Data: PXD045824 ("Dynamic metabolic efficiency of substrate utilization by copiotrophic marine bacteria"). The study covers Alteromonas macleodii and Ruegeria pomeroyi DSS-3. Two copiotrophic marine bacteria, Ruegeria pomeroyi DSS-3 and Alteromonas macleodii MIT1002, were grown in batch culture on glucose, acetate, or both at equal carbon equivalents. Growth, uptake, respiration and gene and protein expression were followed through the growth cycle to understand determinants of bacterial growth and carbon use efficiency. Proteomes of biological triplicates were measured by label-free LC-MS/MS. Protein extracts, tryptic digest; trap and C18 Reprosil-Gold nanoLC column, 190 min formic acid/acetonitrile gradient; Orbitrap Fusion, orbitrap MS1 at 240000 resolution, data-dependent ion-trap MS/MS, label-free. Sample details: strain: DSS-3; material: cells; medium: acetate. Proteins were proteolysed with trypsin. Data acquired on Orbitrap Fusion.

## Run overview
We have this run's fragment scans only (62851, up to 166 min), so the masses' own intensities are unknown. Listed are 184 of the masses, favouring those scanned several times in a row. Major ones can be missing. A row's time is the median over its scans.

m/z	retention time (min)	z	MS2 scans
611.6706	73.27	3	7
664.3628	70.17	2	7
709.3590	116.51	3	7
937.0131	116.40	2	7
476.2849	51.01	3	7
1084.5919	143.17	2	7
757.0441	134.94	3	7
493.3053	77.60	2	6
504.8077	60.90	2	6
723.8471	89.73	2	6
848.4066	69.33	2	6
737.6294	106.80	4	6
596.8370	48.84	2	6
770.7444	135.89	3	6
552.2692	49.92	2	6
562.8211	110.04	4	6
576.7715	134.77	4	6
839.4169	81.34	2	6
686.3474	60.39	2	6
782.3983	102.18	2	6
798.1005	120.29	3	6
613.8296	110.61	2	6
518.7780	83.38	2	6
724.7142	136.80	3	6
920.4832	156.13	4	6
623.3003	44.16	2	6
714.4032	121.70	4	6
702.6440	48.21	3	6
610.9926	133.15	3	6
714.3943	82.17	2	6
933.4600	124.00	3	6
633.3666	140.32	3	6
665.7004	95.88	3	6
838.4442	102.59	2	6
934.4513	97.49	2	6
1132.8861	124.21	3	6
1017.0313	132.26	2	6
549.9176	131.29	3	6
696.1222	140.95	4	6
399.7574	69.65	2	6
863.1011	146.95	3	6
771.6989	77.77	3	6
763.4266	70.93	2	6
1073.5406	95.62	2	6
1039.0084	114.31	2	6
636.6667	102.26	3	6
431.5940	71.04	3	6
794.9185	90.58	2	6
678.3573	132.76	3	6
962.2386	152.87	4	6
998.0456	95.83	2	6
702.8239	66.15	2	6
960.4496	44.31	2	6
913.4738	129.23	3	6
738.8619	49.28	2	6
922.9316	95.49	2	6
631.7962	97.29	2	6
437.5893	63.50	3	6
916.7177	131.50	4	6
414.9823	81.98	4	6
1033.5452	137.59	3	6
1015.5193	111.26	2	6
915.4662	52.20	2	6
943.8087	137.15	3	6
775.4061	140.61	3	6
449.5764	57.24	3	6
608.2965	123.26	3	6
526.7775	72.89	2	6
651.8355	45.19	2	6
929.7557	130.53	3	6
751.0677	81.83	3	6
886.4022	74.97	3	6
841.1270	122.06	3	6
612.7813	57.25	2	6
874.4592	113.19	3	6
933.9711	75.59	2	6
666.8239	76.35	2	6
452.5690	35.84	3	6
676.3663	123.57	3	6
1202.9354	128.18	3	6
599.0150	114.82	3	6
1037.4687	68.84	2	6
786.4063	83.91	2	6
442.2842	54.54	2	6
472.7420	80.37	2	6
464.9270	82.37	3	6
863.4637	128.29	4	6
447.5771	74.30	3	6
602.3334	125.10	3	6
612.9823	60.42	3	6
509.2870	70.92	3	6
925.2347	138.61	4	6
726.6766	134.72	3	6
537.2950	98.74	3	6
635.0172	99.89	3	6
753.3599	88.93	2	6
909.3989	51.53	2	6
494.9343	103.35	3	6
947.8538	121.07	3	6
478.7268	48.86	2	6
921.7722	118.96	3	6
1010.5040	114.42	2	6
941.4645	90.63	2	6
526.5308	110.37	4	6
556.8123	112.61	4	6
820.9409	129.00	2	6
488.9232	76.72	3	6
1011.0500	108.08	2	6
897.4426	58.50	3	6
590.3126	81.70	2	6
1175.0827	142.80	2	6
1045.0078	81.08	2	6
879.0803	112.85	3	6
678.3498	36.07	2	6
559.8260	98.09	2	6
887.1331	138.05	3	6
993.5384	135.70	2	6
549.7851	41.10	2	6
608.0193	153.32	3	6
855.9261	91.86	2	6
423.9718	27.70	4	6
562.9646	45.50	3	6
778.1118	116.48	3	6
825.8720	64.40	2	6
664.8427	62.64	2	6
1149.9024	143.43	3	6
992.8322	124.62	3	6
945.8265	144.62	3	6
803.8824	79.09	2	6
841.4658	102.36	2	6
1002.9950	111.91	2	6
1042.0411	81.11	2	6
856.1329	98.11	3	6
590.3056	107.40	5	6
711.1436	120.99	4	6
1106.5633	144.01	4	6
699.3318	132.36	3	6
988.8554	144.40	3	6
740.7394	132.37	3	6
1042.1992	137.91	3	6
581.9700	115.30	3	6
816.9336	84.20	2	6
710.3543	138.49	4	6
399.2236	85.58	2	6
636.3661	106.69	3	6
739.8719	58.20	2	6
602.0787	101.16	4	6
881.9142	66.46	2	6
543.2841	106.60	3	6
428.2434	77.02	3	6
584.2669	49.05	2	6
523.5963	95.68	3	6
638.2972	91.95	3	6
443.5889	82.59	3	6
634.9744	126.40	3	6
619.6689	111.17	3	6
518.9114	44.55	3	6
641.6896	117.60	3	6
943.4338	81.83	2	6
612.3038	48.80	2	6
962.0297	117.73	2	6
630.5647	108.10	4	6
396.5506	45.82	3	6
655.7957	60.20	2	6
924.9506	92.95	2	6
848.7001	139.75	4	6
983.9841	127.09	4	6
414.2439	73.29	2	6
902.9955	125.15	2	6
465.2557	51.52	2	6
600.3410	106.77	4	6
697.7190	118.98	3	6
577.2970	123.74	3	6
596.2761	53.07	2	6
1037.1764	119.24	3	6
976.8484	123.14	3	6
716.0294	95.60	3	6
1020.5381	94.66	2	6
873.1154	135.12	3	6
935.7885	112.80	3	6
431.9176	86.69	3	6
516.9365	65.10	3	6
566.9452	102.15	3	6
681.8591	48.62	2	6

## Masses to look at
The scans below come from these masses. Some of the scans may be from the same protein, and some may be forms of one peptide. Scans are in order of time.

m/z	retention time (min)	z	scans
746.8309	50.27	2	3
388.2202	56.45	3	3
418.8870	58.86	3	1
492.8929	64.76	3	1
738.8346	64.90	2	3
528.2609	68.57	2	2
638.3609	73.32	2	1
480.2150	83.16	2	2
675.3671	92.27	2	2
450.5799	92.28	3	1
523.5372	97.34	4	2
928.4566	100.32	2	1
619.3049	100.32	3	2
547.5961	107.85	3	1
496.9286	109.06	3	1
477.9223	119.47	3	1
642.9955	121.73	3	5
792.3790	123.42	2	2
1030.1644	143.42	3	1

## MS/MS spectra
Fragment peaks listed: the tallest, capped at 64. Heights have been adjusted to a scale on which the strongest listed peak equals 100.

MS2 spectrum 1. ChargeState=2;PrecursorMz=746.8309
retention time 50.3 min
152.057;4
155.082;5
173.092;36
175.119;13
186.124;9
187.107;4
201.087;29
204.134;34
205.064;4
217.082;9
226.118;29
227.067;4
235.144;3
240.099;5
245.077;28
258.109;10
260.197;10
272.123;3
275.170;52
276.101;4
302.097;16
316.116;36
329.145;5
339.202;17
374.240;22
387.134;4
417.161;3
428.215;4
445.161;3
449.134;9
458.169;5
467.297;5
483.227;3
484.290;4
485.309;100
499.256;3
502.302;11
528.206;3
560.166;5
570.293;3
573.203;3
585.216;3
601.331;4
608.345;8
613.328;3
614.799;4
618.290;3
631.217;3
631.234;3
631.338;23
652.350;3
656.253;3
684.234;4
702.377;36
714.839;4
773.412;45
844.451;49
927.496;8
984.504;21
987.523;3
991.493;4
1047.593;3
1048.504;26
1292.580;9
Proposed peptides:
1. AEDEGM(+15.99)AAAEQVAGK [very strong]
From: Dihydrolipoyl dehydrogenase (lpdA, Q5LXD1)
Fragment ions: 275.17: y3 | 844.45: y9 | 773.41: y8 | 316.12: b3 | 702.38: y7 | 173.09: a2 | 204.13: y2 | 201.09: b2 | 245.08: int(ED) | 1048.50: y11 | 631.34: y6 | 374.24: y4 | 984.50: y11-64 | 302.10: int(DEG) | 502.30: y5 | 258.11: int(EQ) | 1292.58: y13 | 217.08: int(ED-28) | 449.13: int(DEGM(+15.99)) | 186.12: y2-18 | 329.15: int(AEQ) | 240.10: int(EQ-18) | 205.06: int(GM(+15.99)) | 276.10: int(GM(+15.99)A) | 187.11: y2-17 | 227.07: int(ED-18) | 428.22: int(AEQV) | 991.49: y10 | 613.33: y6-18 | 585.22: b6-64 | 417.16: a4 | 445.16: b4 | 656.25: b7-64 | 272.12: int(AAE)

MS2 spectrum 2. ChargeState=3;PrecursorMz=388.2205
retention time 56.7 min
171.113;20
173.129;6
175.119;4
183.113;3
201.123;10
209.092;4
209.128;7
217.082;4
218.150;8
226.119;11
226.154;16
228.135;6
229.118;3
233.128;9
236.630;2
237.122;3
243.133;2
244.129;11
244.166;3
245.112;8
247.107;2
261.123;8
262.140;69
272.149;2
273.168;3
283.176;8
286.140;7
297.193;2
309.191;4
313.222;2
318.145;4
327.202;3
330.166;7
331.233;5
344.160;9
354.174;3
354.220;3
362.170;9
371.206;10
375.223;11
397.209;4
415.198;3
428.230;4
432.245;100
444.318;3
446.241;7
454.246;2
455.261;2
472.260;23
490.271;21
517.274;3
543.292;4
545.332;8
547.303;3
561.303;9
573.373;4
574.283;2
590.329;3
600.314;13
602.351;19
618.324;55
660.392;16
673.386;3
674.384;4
Proposed peptides:
1. KPYTAGLGLDK [very strong]
From: Dihydrolipoyl dehydrogenase (lpdA, Q5LXD1)
Fragment ions: 432.25: y4 | 262.14: y2 | 618.32: b6 | 490.27: b4 | 171.11: int(GL) | 602.35: y6 | 226.15: b2 | 600.31: b6-18 | 375.22: y3 | 244.13: y2-18 | 371.21: b3-18 | 201.12: int(LD-28) | 362.17: int(PYT) | 233.13: int(PY-28) | 344.16: int(PYT-18) | 561.30: b5 | 545.33: y5 | 261.12: int(PY) | 245.11: y2-17 | 209.13: b2-17 | 286.14: int(GLD) | 228.14: int(GLG) | 543.29: b5-18 | 673.39: y7 | 237.12: b4-17^2 | 229.12: int(LD) | 273.17: y5^2 | 590.33: a6 | 236.63: b4-18^2 | 272.15: b5-18^2

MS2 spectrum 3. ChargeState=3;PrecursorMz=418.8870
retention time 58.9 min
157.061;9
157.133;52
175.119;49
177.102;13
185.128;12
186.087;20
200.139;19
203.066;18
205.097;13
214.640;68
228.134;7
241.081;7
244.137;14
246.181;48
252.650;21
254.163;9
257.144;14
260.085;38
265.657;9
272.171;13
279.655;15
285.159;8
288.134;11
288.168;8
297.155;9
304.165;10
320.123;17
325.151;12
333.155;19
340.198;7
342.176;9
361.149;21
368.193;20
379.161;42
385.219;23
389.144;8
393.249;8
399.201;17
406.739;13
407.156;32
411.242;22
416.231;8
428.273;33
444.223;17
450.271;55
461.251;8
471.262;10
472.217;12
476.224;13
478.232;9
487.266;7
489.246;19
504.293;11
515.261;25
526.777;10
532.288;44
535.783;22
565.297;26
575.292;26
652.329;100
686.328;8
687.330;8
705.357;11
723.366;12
Proposed peptides:
1. AKANFASDGFVK [very strong]
From: Dihydrolipoyl dehydrogenase (lpdA, Q5LXD1)
Fragment ions: 652.33: y6 | 450.27: y4 | 246.18: y2 | 532.29: b5 | 260.09: int(SDG) | 407.16: int(SDGF) | 565.30: y5 | 515.26: b5-17 | 385.22: b4 | 368.19: b4-17 | 200.14: b2 | 333.16: int(ANF) | 320.12: int(DGF) | 723.37: y7 | 705.36: y7-18 | 504.29: a5 | 304.17: int(GFV) | 461.25: int(KANF) | 393.25: y3

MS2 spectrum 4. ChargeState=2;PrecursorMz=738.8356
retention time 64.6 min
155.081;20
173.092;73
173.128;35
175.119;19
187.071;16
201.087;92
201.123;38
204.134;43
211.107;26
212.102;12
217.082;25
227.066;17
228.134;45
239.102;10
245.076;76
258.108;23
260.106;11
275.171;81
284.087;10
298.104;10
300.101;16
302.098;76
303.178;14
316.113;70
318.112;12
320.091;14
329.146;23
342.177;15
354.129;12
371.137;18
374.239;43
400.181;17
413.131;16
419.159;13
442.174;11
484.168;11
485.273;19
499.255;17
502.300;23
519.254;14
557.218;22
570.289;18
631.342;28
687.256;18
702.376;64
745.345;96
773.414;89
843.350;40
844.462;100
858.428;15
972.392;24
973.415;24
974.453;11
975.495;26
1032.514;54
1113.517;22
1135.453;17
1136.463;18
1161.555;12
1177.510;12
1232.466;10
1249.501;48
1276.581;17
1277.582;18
Relative to scan 1, this peptide measures about 15.99 Da lighter. Shared peaks include scan 1's b3, y2, y3, y4, y5, y6, y7 and y8. Moved by the same mass: that scan's y10 to 975.50, y11 to 1032.51, y13 to 1276.58.
Proposed peptides:
1. AEDEGMAAAEQVAGK [very strong]
From: Dihydrolipoyl dehydrogenase (lpdA, Q5LXD1)
Fragment ions: 201.09: b2 | 773.41: y8 | 275.17: y3 | 245.08: int(ED) | 302.10: int(DEG) | 173.09: a2 | 316.11: b3 | 702.38: y7 | 1032.51: y11 | 228.13: int(QV) | 374.24: y4 | 204.13: y2 | 631.34: y6 | 975.50: y10 | 217.08: int(ED-28) | 502.30: y5 | 329.15: int(AEQ) | 258.11: int(EQ) | 485.27: y5-17 | 1277.58: y13 iso1 | 1276.58: y13 | 400.18: int(AAEQ) | 227.07: int(ED-18) | 300.10: int(EGM-18) | 187.07: int(EG) | 1161.56: y12 | 318.11: int(EGM) | 484.17: b5-18 | 260.11: int(GMA) | 298.10: b3-18 | 284.09: int(DEG-18)
Further peaks fit a co-eluting peptide: SLVGM(+15.99)DIPESEQR [z=2] - 175.12: y1 | 201.12: b2 | 303.18: y2 | 519.25: y4 | 745.35: y6 | 858.43: y7 | 1177.51: y10

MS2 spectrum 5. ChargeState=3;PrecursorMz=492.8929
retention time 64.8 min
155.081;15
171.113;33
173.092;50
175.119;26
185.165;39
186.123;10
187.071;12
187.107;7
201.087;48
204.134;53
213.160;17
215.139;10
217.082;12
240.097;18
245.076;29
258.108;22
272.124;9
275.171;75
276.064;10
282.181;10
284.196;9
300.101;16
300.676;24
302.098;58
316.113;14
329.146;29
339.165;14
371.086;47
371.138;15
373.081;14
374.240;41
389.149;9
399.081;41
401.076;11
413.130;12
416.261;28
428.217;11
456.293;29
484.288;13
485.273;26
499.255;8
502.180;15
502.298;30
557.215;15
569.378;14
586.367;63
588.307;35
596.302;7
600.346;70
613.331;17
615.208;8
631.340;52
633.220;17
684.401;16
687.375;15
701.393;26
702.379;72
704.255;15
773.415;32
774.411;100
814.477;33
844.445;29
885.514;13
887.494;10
The same neutral mass as scan 4, at another charge and at about the same time. The peaks in common include scan 4's b3, y2, y3, y4, y5, y6, y7 and y8.
Proposed peptides:
1. AEDEGMAAAEQVAGK [very strong]
From: Dihydrolipoyl dehydrogenase (lpdA, Q5LXD1)
Fragment ions: 275.17: y3 | 702.38: y7 | 302.10: int(DEG) | 204.13: y2 | 631.34: y6 | 173.09: a2 | 201.09: b2 | 374.24: y4 | 773.42: y8 | 502.30: y5 | 844.45: y9 | 329.15: int(AEQ) | 485.27: y5-17 | 633.22: b6 | 613.33: y6-18 | 704.26: b7 | 502.18: b5 | 316.11: b3 | 186.12: y2-18 | 272.12: int(AAE) | 389.15: int(EGMA) | 615.21: b6-18 | 187.11: y2-17
Further peaks fit a co-eluting peptide: VALTPQSLR [z=2] - 171.11: b2 | 175.12: y1 | 284.20: b3 | 600.35: y5 | 701.39: y6 | 814.48: y7 | 885.51: y8

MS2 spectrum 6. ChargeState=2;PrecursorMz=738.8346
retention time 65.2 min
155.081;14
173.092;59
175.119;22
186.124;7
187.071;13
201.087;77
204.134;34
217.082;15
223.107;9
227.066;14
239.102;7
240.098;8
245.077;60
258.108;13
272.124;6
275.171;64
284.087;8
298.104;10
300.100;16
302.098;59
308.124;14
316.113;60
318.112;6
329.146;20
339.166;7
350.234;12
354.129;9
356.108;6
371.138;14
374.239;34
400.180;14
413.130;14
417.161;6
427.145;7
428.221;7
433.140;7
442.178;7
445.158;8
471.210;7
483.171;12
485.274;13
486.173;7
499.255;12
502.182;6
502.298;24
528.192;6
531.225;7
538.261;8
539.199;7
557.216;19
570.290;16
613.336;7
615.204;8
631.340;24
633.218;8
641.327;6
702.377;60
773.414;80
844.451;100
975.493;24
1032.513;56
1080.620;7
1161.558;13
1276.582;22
Same precursor as scan 4. Recurring here: scan 4's y5, y6, y7, y8, y10, y11, y12 and y13.
Proposed peptides:
1. AEDEGMAAAEQVAGK [very strong]
From: Dihydrolipoyl dehydrogenase (lpdA, Q5LXD1)
Fragment ions: 844.45: y9 | 773.41: y8 | 201.09: b2 | 275.17: y3 | 316.11: b3 | 702.38: y7 | 245.08: int(ED) | 302.10: int(DEG) | 173.09: a2 | 1032.51: y11 | 204.13: y2 | 374.24: y4 | 631.34: y6 | 975.49: y10 | 502.30: y5 | 1276.58: y13 | 329.15: int(AEQ) | 300.10: int(EGM-18) | 217.08: int(ED-28) | 227.07: int(ED-18) | 400.18: int(AAEQ) | 258.11: int(EQ) | 485.27: y5-17 | 1161.56: y12 | 187.07: int(EG) | 298.10: b3-18 | 445.16: b4 | 284.09: int(DEG-18) | 615.20: b6-18 | 240.10: int(EQ-18) | 633.22: b6 | 433.14: int(DEGM) | 613.34: y6-18 | 186.12: y2-18 | 427.15: b4-18 | 318.11: int(EGM) | 417.16: a4 | 502.18: b5 | 272.12: int(AAE)

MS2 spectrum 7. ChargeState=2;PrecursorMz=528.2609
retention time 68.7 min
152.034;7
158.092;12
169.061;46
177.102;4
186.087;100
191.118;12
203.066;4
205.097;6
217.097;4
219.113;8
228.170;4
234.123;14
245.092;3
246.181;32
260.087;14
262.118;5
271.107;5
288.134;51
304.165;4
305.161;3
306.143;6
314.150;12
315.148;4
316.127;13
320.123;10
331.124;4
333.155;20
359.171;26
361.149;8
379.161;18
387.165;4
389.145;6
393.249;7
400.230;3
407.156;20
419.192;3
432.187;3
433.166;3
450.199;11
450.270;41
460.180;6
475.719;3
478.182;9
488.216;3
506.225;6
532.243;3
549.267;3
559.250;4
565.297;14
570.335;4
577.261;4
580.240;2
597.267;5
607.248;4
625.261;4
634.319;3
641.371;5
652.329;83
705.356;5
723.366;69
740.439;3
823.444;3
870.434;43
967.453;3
Against scan 3, the neutral mass is about 199.13 Da lighter. Shared peaks include scan 3's y2, y3, y4, y5, y6 and y7. Shifted by that mass: that scan's b4 to 186.09 (b2 here), b5 to 333.16 (b3 here).
Proposed peptides:
1. ANFASDGFVK [very strong]
From: Dihydrolipoyl dehydrogenase (lpdA, Q5LXD1)
Fragment ions: 186.09: b2 | 652.33: y6 | 723.37: y7 | 288.13: int(FAS-18) | 169.06: b2-17 | 870.43: y8 | 450.27: y4 | 246.18: y2 | 333.16: b3 | 407.16: int(SDGF) | 565.30: y5 | 260.09: int(SDG) | 234.12: int(NF-28) | 316.13: b3-17 | 191.12: int(FA-28) | 158.09: a2 | 320.12: int(DGF) | 219.11: int(FA) | 393.25: y3 | 205.10: int(GF) | 306.14: int(FAS) | 262.12: int(NF) | 705.36: y7-18 | 331.12: int(ASDG) | 228.17: y2-18 | 315.15: b3-18 | 177.10: int(GF-28) | 304.17: int(GFV) | 387.17: b4-17 | 634.32: y6-18 | 967.45: y9-17 | 305.16: a3 | 419.19: int(DGFV)
Further peaks fit a co-eluting peptide: DSIVAGIPAGR [z=2] - 203.07: b2 | 400.23: y4 | 570.34: y6 | 641.37: y7 | 740.44: y8

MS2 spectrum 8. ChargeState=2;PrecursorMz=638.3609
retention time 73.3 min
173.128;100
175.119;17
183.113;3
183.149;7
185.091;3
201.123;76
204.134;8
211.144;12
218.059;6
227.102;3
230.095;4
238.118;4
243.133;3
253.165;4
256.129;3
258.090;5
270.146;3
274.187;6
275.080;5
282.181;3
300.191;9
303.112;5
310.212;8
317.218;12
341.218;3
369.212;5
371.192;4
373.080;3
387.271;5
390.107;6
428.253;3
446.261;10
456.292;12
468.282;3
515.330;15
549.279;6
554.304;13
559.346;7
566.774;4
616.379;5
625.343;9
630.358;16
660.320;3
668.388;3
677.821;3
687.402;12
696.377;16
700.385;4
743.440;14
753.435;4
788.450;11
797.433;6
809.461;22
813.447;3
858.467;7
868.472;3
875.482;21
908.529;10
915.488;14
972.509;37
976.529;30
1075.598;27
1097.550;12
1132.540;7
Proposed peptides:
1. TVVTSTGALELGK [very strong]
From: Dihydrolipoyl dehydrogenase (lpdA, Q5LXD1)
Fragment ions: 173.13: a2 | 201.12: b2 | 976.53: y10 | 1075.60: y11 | 875.48: y9 | 317.22: y3 | 687.40: y7 | 788.45: y8 | 446.26: y4 | 300.19: b3 | 204.13: y2 | 559.35: y5 | 371.19: int(GALE) | 243.13: int(LE) | 428.25: y4-18 | 183.11: b2-18 | 282.18: b3-18
Further peaks fit a co-eluting peptide: AAC(+57.02)GGDLDQLVR [z=2] - 175.12: y1 | 274.19: y2 | 303.11: b3 | 387.27: y3 | 515.33: y4 | 630.36: y5 | 743.44: y6 | 858.47: y7 | 915.49: y8 | 972.51: y9 | 1132.54: y10

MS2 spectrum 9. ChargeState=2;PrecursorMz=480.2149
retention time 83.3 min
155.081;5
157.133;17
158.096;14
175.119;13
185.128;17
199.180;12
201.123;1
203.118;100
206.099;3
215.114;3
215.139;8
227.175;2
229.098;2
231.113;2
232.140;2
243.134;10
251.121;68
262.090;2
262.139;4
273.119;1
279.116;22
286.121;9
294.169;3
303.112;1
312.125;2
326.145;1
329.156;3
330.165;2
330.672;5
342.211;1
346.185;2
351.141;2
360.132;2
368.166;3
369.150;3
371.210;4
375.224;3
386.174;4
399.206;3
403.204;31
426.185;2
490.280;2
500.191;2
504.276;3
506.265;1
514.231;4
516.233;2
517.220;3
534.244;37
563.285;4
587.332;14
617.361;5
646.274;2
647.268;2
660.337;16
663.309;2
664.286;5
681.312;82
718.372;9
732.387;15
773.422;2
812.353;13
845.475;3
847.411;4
Proposed peptides:
1. FMFMGNGR [very strong]
From: Dihydrolipoyl dehydrogenase (lpdA, Q5LXD1)
Fragment ions: 681.31: y6 | 251.12: a2 | 534.24: y5 | 403.20: y4 | 279.12: b2 | 175.12: y1 | 812.35: y7 | 664.29: y6-17 | 386.17: y4-17 | 215.11: y2-17 | 329.16: y3-17 | 517.22: y5-17 | 232.14: y2 | 426.19: b3 | 346.19: y3 | 360.13: int(MGNG) | 303.11: int(MGN)
Further peaks fit a co-eluting peptide: IIDLTLDR [z=2] - 227.18: b2 | 504.28: y4 | 617.36: y5 | 732.39: y6 | 845.48: y7

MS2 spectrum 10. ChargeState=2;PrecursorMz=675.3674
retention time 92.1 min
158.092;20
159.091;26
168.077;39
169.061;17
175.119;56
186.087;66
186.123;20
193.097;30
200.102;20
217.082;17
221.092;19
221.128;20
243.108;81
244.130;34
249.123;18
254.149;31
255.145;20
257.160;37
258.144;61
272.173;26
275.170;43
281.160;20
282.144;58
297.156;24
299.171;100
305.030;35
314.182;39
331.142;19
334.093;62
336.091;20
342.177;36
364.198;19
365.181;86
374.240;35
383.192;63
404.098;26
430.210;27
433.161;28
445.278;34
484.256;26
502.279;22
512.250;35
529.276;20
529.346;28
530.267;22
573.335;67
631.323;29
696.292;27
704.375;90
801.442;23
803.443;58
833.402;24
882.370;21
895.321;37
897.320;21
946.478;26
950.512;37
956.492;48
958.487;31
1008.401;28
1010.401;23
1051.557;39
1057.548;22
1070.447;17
Proposed peptides:
1. QGLTFVMGAAVQK [very strong]
From: Dihydrolipoyl dehydrogenase (lpdA, Q5LXD1)
Fragment ions: 299.17: b3 | 704.38: y7 | 573.34: y6 | 186.09: b2 | 383.19: b4-17 | 258.14: y2-17 | 803.44: y8 | 282.14: b3-17 | 275.17: y2 | 168.08: b2-18 | 1051.56: y10 | 257.16: y2-18 | 950.51: y9 | 374.24: y3 | 445.28: y4 | 958.49: b10-18 | 1057.55: b11-18 | 281.16: b3-18 | 158.09: a2 | 529.28: b5-18 | 221.13: int(TF-28) | 200.10: int(GAA) | 331.14: int(MGAA) | 249.12: int(TF) | 169.06: b2-17

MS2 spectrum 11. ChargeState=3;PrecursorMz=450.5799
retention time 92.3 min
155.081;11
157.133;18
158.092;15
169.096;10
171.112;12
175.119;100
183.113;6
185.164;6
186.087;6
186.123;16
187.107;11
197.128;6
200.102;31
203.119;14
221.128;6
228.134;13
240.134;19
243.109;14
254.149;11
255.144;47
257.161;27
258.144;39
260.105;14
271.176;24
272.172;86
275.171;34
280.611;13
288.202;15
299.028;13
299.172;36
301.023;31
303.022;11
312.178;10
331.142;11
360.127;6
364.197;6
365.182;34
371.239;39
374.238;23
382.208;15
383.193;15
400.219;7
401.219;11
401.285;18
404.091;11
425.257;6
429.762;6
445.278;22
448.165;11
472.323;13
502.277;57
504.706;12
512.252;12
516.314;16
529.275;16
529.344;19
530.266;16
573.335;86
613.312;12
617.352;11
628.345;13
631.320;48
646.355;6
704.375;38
The same neutral mass as scan 10, at another charge and at about the same time. Recurring here: scan 10's b2, b3, y2, y3, y4, y6 and y7.
Proposed peptides:
1. QGLTFVMGAAVQK [very strong]
From: Dihydrolipoyl dehydrogenase (lpdA, Q5LXD1)
Fragment ions: 573.34: y6 | 258.14: y2-17 | 704.38: y7 | 299.17: b3 | 275.17: y2 | 200.10: int(GAA) | 257.16: y2-18 | 271.18: a3 | 374.24: y3 | 445.28: y4 | 516.31: y5 | 529.28: b5-18 | 158.09: a2 | 382.21: b4-18 | 383.19: b4-17 | 260.11: int(MGA) | 628.35: b6-18 | 331.14: int(MGAA) | 400.22: b4 | 186.09: b2 | 646.36: b6

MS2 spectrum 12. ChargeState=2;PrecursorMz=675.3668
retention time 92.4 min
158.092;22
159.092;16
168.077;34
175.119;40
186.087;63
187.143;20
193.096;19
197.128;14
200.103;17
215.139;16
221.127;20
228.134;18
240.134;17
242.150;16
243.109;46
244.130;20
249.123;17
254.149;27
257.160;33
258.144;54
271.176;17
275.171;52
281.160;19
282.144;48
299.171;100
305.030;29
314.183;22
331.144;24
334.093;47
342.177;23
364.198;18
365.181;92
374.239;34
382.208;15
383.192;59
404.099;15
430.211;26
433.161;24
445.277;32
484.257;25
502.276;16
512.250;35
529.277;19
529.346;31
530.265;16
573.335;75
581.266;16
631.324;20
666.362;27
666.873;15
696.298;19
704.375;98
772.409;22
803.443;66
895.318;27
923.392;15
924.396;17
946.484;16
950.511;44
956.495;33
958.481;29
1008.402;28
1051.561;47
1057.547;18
The same neutral mass as scan 11, in a different charge state and at about the same time. Shared peaks include that scan's b2, b3, y2, y3, y4, y6 and y7.
Proposed peptides:
1. QGLTFVMGAAVQK [very strong]
From: Dihydrolipoyl dehydrogenase (lpdA, Q5LXD1)
Fragment ions: 299.17: b3 | 704.38: y7 | 573.34: y6 | 803.44: y8 | 186.09: b2 | 383.19: b4-17 | 258.14: y2-17 | 275.17: y2 | 282.14: b3-17 | 1051.56: y10 | 950.51: y9 | 374.24: y3 | 168.08: b2-18 | 257.16: y2-18 | 445.28: y4 | 958.48: b10-18 | 666.36: parent-18^2 | 331.14: int(MGAA) | 158.09: a2 | 187.14: int(LT-28) | 221.13: int(TF-28) | 529.28: b5-18 | 281.16: b3-18 | 228.13: int(VQ) | 1057.55: b11-18 | 200.10: int(GAA) | 271.18: a3 | 249.12: int(TF) | 530.27: b5-17 | 215.14: int(LT) | 242.15: int(AAV) | 382.21: b4-18 | 197.13: int(LT-18)

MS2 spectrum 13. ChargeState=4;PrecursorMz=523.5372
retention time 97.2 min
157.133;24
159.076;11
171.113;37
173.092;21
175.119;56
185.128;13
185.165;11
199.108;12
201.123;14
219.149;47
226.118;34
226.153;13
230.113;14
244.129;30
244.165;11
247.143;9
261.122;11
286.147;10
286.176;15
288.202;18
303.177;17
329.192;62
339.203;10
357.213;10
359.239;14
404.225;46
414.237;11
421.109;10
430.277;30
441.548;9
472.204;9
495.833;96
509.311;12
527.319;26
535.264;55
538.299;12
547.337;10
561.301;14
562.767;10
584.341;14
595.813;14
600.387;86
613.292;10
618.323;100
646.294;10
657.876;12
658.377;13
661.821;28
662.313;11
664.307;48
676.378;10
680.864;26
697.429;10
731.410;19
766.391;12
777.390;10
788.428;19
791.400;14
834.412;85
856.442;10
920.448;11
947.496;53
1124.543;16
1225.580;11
Compared with scan 2, the neutral mass is about 928.48 Da heavier. Recurring here: that scan's b2, b5 and b6.
Proposed peptides:
1. KPYTAGLGLDKLGIEMTQR [very strong]
From: Dihydrolipoyl dehydrogenase (lpdA, Q5LXD1)
Fragment ions: 618.32: b6 | 834.41: y7 | 175.12: y1 | 535.26: y4 | 947.50: y8 | 664.31: y5 | 404.23: y3 | 171.11: int(GL) | 244.13: int(DK) | 680.86: y12^2 | 173.09: int(TA) | 788.43: b8 | 731.41: b7 | 303.18: y2 | 595.81: y10^2 | 230.11: int(TQ) | 561.30: b5 | 658.38: b13^2 iso1 | 226.15: b2 | 538.30: y9^2 | 657.88: b13^2 | 414.24: int(GLDK) | 261.12: int(PY) | 777.39: y6 | 646.29: y5-18 | 357.21: int(LDK)
Further peaks fit a co-eluting peptide: VFPTGFEDEFRPK [z=3] - 244.17: y2 | 247.14: b2 | 547.34: y4 | 676.38: y5 | 791.40: y6 | 920.45: y7 | 1225.58: y10

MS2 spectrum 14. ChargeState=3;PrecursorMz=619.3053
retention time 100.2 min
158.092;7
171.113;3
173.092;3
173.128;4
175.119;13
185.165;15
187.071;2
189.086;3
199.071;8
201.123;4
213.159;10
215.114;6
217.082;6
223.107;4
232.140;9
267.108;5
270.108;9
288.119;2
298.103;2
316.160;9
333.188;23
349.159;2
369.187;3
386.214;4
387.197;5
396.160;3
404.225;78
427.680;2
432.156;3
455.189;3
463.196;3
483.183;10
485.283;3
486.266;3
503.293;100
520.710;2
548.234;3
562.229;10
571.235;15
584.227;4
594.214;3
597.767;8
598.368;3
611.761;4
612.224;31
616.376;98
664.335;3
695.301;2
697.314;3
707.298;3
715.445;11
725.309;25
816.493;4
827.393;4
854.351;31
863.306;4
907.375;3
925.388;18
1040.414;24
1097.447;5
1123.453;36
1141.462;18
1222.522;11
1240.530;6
Proposed peptides:
1. DTEHEIEADTVLVATGR [very strong]
From: Dihydrolipoyl dehydrogenase (lpdA, Q5LXD1)
Fragment ions: 503.29: y5 | 616.38: y6 | 404.23: y4 | 1123.45: b10-18 | 612.22: b5 | 854.35: b7 | 725.31: b6 | 1040.41: b9 | 333.19: y3 | 925.39: b8 | 1141.46: b10 | 185.17: int(VL-28) | 571.24: b10^2 | 175.12: y1 | 715.45: y7 | 1222.52: b11-18 | 213.16: int(VL) | 483.18: b4 | 562.23: b10-18^2 | 270.11: int(ADT-18) | 316.16: y3-17 | 232.14: y2 | 199.07: b2-18 | 158.09: y1-17 | 217.08: b2 | 215.11: y2-17 | 1240.53: b11 | 387.20: y4-17 | 267.11: int(EH) | 173.13: int(TV-28) | 584.23: a5 | 611.76: b11-18^2 | 386.21: y4-18 | 816.49: y8 | 201.12: int(TV) | 463.20: b8^2 | 697.31: a6 | 907.38: b8-18 | 171.11: int(VA) | 455.19: a4 | 173.09: int(AT) | 485.28: y5-18 | 486.27: y5-17 | 189.09: a2 | 598.37: y6-18 | 594.21: b5-18 | 707.30: b6-18 | 520.71: b9^2 | 187.07: int(AD) | 288.12: int(ADT) | 427.68: b7^2

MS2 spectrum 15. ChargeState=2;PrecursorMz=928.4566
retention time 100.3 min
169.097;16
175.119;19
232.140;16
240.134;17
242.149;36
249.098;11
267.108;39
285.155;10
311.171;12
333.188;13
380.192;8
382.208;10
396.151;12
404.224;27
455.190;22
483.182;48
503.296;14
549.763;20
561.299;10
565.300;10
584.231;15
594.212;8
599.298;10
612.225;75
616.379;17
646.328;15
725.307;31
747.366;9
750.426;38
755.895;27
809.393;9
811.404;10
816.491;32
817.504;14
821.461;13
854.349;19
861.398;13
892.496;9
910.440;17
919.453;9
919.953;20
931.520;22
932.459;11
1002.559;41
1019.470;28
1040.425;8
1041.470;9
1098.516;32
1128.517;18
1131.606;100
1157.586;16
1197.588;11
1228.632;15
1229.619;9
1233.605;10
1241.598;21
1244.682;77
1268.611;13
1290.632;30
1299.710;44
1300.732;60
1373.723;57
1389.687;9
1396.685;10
Same neutral mass as scan 14, in a different charge state and at about the same time. The peaks in common include scan 14's b9, y1, y2, y3, y4, y5, y6 and y8.
Proposed peptides:
1. DTEHEIEADTVLVATGR [very strong]
From: Dihydrolipoyl dehydrogenase (lpdA, Q5LXD1)
Fragment ions: 1131.61: y11 | 1244.68: y12 | 612.23: b5 | 1373.72: y13 | 483.18: b4 | 1002.56: y10 | 267.11: int(EH) | 816.49: y8 | 725.31: b6 | 755.90: y14^2 | 404.22: y4 | 931.52: y9 | 455.19: a4 | 919.95: parent-18^2 iso1 | 175.12: y1 | 854.35: b7 | 616.38: y6 | 232.14: y2 | 584.23: a5 | 503.30: y5 | 333.19: y3 | 396.15: int(EHE) | 249.10: int(EH-18) | 811.40: y15-18^2 | 919.45: parent-18^2 | 594.21: b5-18 | 1040.43: b9 | 380.19: int(HEI)

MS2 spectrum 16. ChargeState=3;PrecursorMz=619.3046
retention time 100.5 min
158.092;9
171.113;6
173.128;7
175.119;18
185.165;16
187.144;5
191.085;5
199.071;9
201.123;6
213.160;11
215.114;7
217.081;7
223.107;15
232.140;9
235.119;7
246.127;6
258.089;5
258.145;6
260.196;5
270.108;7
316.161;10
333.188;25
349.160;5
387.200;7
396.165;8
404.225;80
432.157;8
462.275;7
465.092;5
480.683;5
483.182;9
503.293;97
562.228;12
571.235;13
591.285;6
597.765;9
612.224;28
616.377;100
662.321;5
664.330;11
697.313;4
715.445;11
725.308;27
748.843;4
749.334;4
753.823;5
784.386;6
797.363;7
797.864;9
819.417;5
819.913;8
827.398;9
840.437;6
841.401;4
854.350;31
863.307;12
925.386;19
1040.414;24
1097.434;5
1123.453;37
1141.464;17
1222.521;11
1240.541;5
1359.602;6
Same precursor as scan 14 and at about the same time. Shared peaks include that scan's b11, y1, y2, y3, y4, y5, y6 and y7.
Proposed peptides:
1. DTEHEIEADTVLVATGR [very strong]
From: Dihydrolipoyl dehydrogenase (lpdA, Q5LXD1)
Fragment ions: 616.38: y6 | 503.29: y5 | 404.23: y4 | 1123.45: b10-18 | 854.35: b7 | 612.22: b5 | 725.31: b6 | 333.19: y3 | 1040.41: b9 | 925.39: b8 | 175.12: y1 | 1141.46: b10 | 185.17: int(VL-28) | 571.24: b10^2 | 562.23: b10-18^2 | 213.16: int(VL) | 715.45: y7 | 1222.52: b11-18 | 316.16: y3-17 | 483.18: b4 | 232.14: y2 | 199.07: b2-18 | 158.09: y1-17 | 217.08: b2 | 215.11: y2-17 | 387.20: y4-17 | 173.13: int(TV-28) | 171.11: int(VA) | 201.12: int(TV) | 1240.54: b11 | 697.31: a6 | 841.40: b16^2

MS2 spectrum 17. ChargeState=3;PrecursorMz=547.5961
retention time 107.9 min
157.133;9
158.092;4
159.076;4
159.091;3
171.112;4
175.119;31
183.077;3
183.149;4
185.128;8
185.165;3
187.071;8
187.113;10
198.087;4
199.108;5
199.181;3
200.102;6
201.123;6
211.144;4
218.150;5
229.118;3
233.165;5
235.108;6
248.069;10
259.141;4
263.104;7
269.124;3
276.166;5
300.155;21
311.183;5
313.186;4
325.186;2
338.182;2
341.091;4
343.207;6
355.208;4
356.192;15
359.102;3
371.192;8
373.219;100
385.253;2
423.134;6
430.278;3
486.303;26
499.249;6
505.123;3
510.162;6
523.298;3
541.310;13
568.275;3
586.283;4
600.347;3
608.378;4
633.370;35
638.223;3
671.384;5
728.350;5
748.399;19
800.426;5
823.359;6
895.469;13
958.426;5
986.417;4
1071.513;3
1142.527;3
Proposed peptides:
1. ADLAQSC(+57.02)FDFLPTR [very strong]
From: Exonuclease, putative (SPO0083, Q5LWM8)
Fragment ions: 373.22: y3 | 633.37: y5 | 175.12: y1 | 486.30: y4 | 300.16: b3 | 748.40: y6 | 356.19: y3-17 | 895.47: y7 | 248.07: int(SC(+57.02)) | 187.11: y3^2 | 157.13: int(LA-28) | 185.13: int(LA) | 187.07: b2 | 371.19: b4 | 263.10: int(FD) | 200.10: int(AQ) | 499.25: b5 | 235.11: int(FD-28) | 201.12: int(DL-28) | 423.13: int(C(+57.02)FD) | 510.16: int(SC(+57.02)FD) | 276.17: y2 | 199.11: int(PT) | 159.08: a2 | 355.21: y3-18 | 183.15: int(LP-28) | 171.11: int(PT-28) | 158.09: y1-17 | 313.19: int(LAQ) | 211.14: int(LP) | 259.14: y2-17 | 586.28: b6 | 568.28: b6-18 | 229.12: int(DL) | 1142.53: y9

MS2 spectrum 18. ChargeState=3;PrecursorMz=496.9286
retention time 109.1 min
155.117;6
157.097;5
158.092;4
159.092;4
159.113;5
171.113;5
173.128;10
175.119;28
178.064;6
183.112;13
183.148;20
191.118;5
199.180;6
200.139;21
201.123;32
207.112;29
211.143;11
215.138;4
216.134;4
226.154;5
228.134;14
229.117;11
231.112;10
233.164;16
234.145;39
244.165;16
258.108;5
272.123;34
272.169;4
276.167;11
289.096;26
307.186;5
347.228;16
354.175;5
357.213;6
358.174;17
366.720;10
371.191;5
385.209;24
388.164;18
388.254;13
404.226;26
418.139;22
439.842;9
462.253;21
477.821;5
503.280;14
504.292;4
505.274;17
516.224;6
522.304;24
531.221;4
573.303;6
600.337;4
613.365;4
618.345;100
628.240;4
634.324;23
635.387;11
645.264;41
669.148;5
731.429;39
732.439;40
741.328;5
Proposed peptides:
1. NLC(+57.02)QELLGVDISK [very strong]
From: Exonuclease, putative (SPO0083, Q5LWM8)
Fragment ions: 618.35: y6 | 645.26: b5 | 731.43: y7 | 234.15: y2 | 272.12: int(GVD) | 385.21: int(LGVD) | 418.14: int(C(+57.02)QE) | 462.25: y4 | 200.14: a2 | 388.16: b3 | 347.23: y3 | 228.13: b2 | 516.22: b4 | 357.21: y7-18^2 | 371.19: int(QEL) | 741.33: b6-17 | 531.22: int(LC(+57.02)QE) | 628.24: b5-17 | 216.13: y2-18 | 600.34: y6-18

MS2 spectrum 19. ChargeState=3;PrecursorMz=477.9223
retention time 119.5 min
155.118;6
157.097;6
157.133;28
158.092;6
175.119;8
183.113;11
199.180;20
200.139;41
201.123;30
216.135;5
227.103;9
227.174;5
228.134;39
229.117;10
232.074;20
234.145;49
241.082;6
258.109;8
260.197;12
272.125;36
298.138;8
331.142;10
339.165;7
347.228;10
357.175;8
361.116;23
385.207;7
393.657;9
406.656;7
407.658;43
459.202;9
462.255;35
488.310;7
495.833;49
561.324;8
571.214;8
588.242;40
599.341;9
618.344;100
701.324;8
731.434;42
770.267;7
Against scan 18, this peptide measures about 57.02 Da lighter. The peaks in common include scan 18's b2, y2, y3, y4, y6 and y7. Moved by the same mass: that scan's b3 to 331.14, b4 to 459.20, b5 to 588.24.
Proposed peptides:
1. NLCQELLGVDISK [very strong]
From: Exonuclease, putative (SPO0083, Q5LWM8)
Fragment ions: 618.34: y6 | 234.15: y2 | 731.43: y7 | 200.14: a2 | 588.24: b5 | 228.13: b2 | 272.13: int(GVD) | 462.26: y4 | 201.12: int(IS) | 361.12: int(CQE) | 232.07: int(CQ) | 199.18: int(LL-28) | 183.11: int(IS-18) | 331.14: b3 | 229.12: int(DI) | 347.23: y3 | 459.20: b4 | 258.11: int(QE) | 571.21: b5-17 | 701.32: b6 | 561.32: y5 | 385.21: int(LGVD) | 157.10: int(GV) | 227.17: int(LL) | 216.14: y2-18

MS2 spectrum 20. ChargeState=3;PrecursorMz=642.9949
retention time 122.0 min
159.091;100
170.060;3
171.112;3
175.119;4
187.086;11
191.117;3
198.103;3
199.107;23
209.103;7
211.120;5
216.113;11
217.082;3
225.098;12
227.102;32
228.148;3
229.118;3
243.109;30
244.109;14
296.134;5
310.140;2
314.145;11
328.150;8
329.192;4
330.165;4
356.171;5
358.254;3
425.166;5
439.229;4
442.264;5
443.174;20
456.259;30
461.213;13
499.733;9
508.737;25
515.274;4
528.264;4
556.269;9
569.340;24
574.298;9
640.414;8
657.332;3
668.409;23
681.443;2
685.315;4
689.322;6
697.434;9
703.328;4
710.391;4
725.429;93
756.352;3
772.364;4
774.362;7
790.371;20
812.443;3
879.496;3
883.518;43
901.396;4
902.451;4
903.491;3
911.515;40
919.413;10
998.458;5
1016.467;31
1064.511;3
Proposed peptides:
1. ARLDLVGWPETDIFAHS [very strong]
From: Exonuclease, putative (SPO0083, Q5LWM8)
Fragment ions: 159.09: immonium W | 725.43: b7 | 883.52: a8 | 911.52: b8 | 227.10: int(PE) | 1016.47: y9 | 456.26: b4 | 243.11: y2 | 508.74: y9^2 | 569.34: b5 | 199.11: int(PE-28) | 668.41: b6 | 443.17: int(PETD) | 790.37: y7 | 244.11: int(GW) | 461.21: y4 | 225.10: y2-18 | 216.11: int(GW-28) | 314.15: y3 | 919.41: y8 | 499.73: y9-18^2 | 697.43: a7 | 574.30: y5 | 640.41: a6 | 328.15: int(PET) | 209.10: int(AH) | 689.32: y6 | 211.12: b2-17 | 356.17: int(FAH) | 998.46: y9-18 | 296.13: y3-18 | 703.33: int(PETDIF) | 901.40: y8-18 | 772.36: y7-18 | 439.23: b4-17 | 330.17: int(TDI) | 217.08: int(TD) | 228.15: b2 | 229.12: int(LD) | 310.14: int(PET-18)

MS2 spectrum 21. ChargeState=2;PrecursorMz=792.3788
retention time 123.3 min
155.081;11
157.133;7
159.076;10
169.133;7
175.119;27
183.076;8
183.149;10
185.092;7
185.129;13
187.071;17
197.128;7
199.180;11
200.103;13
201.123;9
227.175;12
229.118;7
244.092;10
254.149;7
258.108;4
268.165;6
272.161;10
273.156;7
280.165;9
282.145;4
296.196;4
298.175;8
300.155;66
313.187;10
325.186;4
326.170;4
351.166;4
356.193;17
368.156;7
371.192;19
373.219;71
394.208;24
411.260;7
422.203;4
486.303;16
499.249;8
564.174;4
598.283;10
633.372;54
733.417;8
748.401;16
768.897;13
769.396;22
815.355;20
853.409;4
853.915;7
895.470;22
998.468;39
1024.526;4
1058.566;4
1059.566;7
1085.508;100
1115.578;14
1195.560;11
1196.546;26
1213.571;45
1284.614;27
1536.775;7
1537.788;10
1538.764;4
Relative to scan 17, this peptide measures about 57.02 Da lighter. Recurring here: that scan's b4, b5, y1, y3, y4, y5, y6 and y7. Moved by the same mass: scan 17's y9 to 1085.51.
Proposed peptides:
1. ADLAQSCFDFLPTR [very strong]
From: Exonuclease, putative (SPO0083, Q5LWM8)
Fragment ions: 1085.51: y9 | 373.22: y3 | 300.16: b3 | 633.37: y5 | 1213.57: y10 | 998.47: y8 | 1284.61: y11 | 175.12: y1 | 1196.55: y10-17 | 895.47: y7 | 371.19: b4 | 187.07: b2 | 356.19: y3-17 | 486.30: y4 | 748.40: y6 | 200.10: int(AQ) | 185.13: int(LA) | 1195.56: y10-18 | 598.28: y10-18^2 | 313.19: int(LAQ) | 159.08: a2 | 272.16: a3 | 201.12: int(DL-28) | 499.25: b5 | 229.12: int(DL) | 157.13: int(LA-28) | 282.15: b3-18

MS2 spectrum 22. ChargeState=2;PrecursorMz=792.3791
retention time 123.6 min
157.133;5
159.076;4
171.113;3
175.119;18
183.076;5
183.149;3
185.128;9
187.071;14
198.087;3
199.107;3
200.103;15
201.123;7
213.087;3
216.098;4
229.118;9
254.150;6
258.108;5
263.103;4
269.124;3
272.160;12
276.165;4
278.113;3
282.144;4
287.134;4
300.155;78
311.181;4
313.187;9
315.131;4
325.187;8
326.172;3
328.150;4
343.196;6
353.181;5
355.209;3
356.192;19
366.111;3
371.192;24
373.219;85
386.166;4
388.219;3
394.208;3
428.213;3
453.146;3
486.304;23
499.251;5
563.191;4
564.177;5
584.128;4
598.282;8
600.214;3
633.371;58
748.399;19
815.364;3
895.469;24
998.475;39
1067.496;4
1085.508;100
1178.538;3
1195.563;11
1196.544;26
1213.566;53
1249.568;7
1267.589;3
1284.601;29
The same precursor as scan 21 and at about the same time. The peaks in common include scan 21's y4, y5, y6, y7, y8, y9, y10 and y11.
Proposed peptides:
1. ADLAQSCFDFLPTR [very strong]
From: Exonuclease, putative (SPO0083, Q5LWM8)
Fragment ions: 1085.51: y9 | 373.22: y3 | 300.16: b3 | 633.37: y5 | 1213.57: y10 | 998.48: y8 | 1284.60: y11 | 1196.54: y10-17 | 371.19: b4 | 895.47: y7 | 486.30: y4 | 748.40: y6 | 356.19: y3-17 | 175.12: y1 | 200.10: int(AQ) | 187.07: b2 | 272.16: a3 | 1195.56: y10-18 | 185.13: int(LA) | 313.19: int(LAQ) | 229.12: int(DL) | 598.28: y10-18^2 | 201.12: int(DL-28) | 343.20: a4 | 157.13: int(LA-28) | 499.25: b5 | 353.18: b4-18 | 282.14: b3-18 | 276.17: y2 | 1067.50: y9-18 | 216.10: int(QS) | 159.08: a2 | 263.10: int(FD) | 287.13: int(AQS) | 198.09: int(QS-18) | 366.11: int(CFD) | 171.11: int(PT-28) | 355.21: y3-18 | 269.12: int(AQS-18) | 199.11: int(PT) | 453.15: int(SCFD) | 428.21: int(DLAQ)

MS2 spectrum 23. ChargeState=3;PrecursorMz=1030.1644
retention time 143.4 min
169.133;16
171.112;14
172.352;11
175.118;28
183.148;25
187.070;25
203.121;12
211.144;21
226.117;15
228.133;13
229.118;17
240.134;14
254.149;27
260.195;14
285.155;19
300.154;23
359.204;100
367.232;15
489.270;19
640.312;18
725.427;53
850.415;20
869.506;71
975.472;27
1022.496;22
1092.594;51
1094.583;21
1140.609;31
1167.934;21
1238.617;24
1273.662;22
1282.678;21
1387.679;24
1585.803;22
Proposed peptides: not identified

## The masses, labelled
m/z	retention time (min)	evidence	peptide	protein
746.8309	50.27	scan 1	AEDEGM(+15.99)AAAEQVAGK	lpdA
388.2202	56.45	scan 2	KPYTAGLGLDK	lpdA
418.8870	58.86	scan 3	AKANFASDGFVK	lpdA
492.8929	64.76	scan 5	AEDEGMAAAEQVAGK	lpdA
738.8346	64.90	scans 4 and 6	AEDEGMAAAEQVAGK	lpdA
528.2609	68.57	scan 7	ANFASDGFVK	lpdA
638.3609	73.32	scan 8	TVVTSTGALELGK	lpdA
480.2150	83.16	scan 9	FMFMGNGR	lpdA
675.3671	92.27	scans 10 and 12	QGLTFVMGAAVQK	lpdA
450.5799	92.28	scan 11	QGLTFVMGAAVQK	lpdA
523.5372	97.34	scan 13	KPYTAGLGLDKLGIEMTQR	lpdA
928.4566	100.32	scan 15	DTEHEIEADTVLVATGR	lpdA
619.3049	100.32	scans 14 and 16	DTEHEIEADTVLVATGR	lpdA
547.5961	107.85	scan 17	ADLAQSC(+57.02)FDFLPTR	Exonuclease, putative (Q5LWM8)
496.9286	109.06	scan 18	NLC(+57.02)QELLGVDISK	Exonuclease, putative (Q5LWM8)
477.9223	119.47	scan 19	NLCQELLGVDISK	Exonuclease, putative (Q5LWM8)
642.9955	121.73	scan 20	ARLDLVGWPETDIFAHS	Exonuclease, putative (Q5LWM8)
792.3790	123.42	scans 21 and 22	ADLAQSCFDFLPTR	Exonuclease, putative (Q5LWM8)
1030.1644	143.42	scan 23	no label	-

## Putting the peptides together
- Scans 1, 2, 3, 4, 5, 6, 7, 8, 9, 10, 11, 12, 13, 14, 15 and 16: 9 peptides of Dihydrolipoyl dehydrogenase (lpdA, Q5LXD1). These scans cover residues 155-167, 223-235, 253-288, 320-334 and 375-394 of its 462 residues.
- Scans 17, 18, 19, 20, 21 and 22: 3 peptides of Exonuclease, putative (SPO0083, Q5LWM8). These scans cover residues 118-130 and 174-204 of its 204 residues.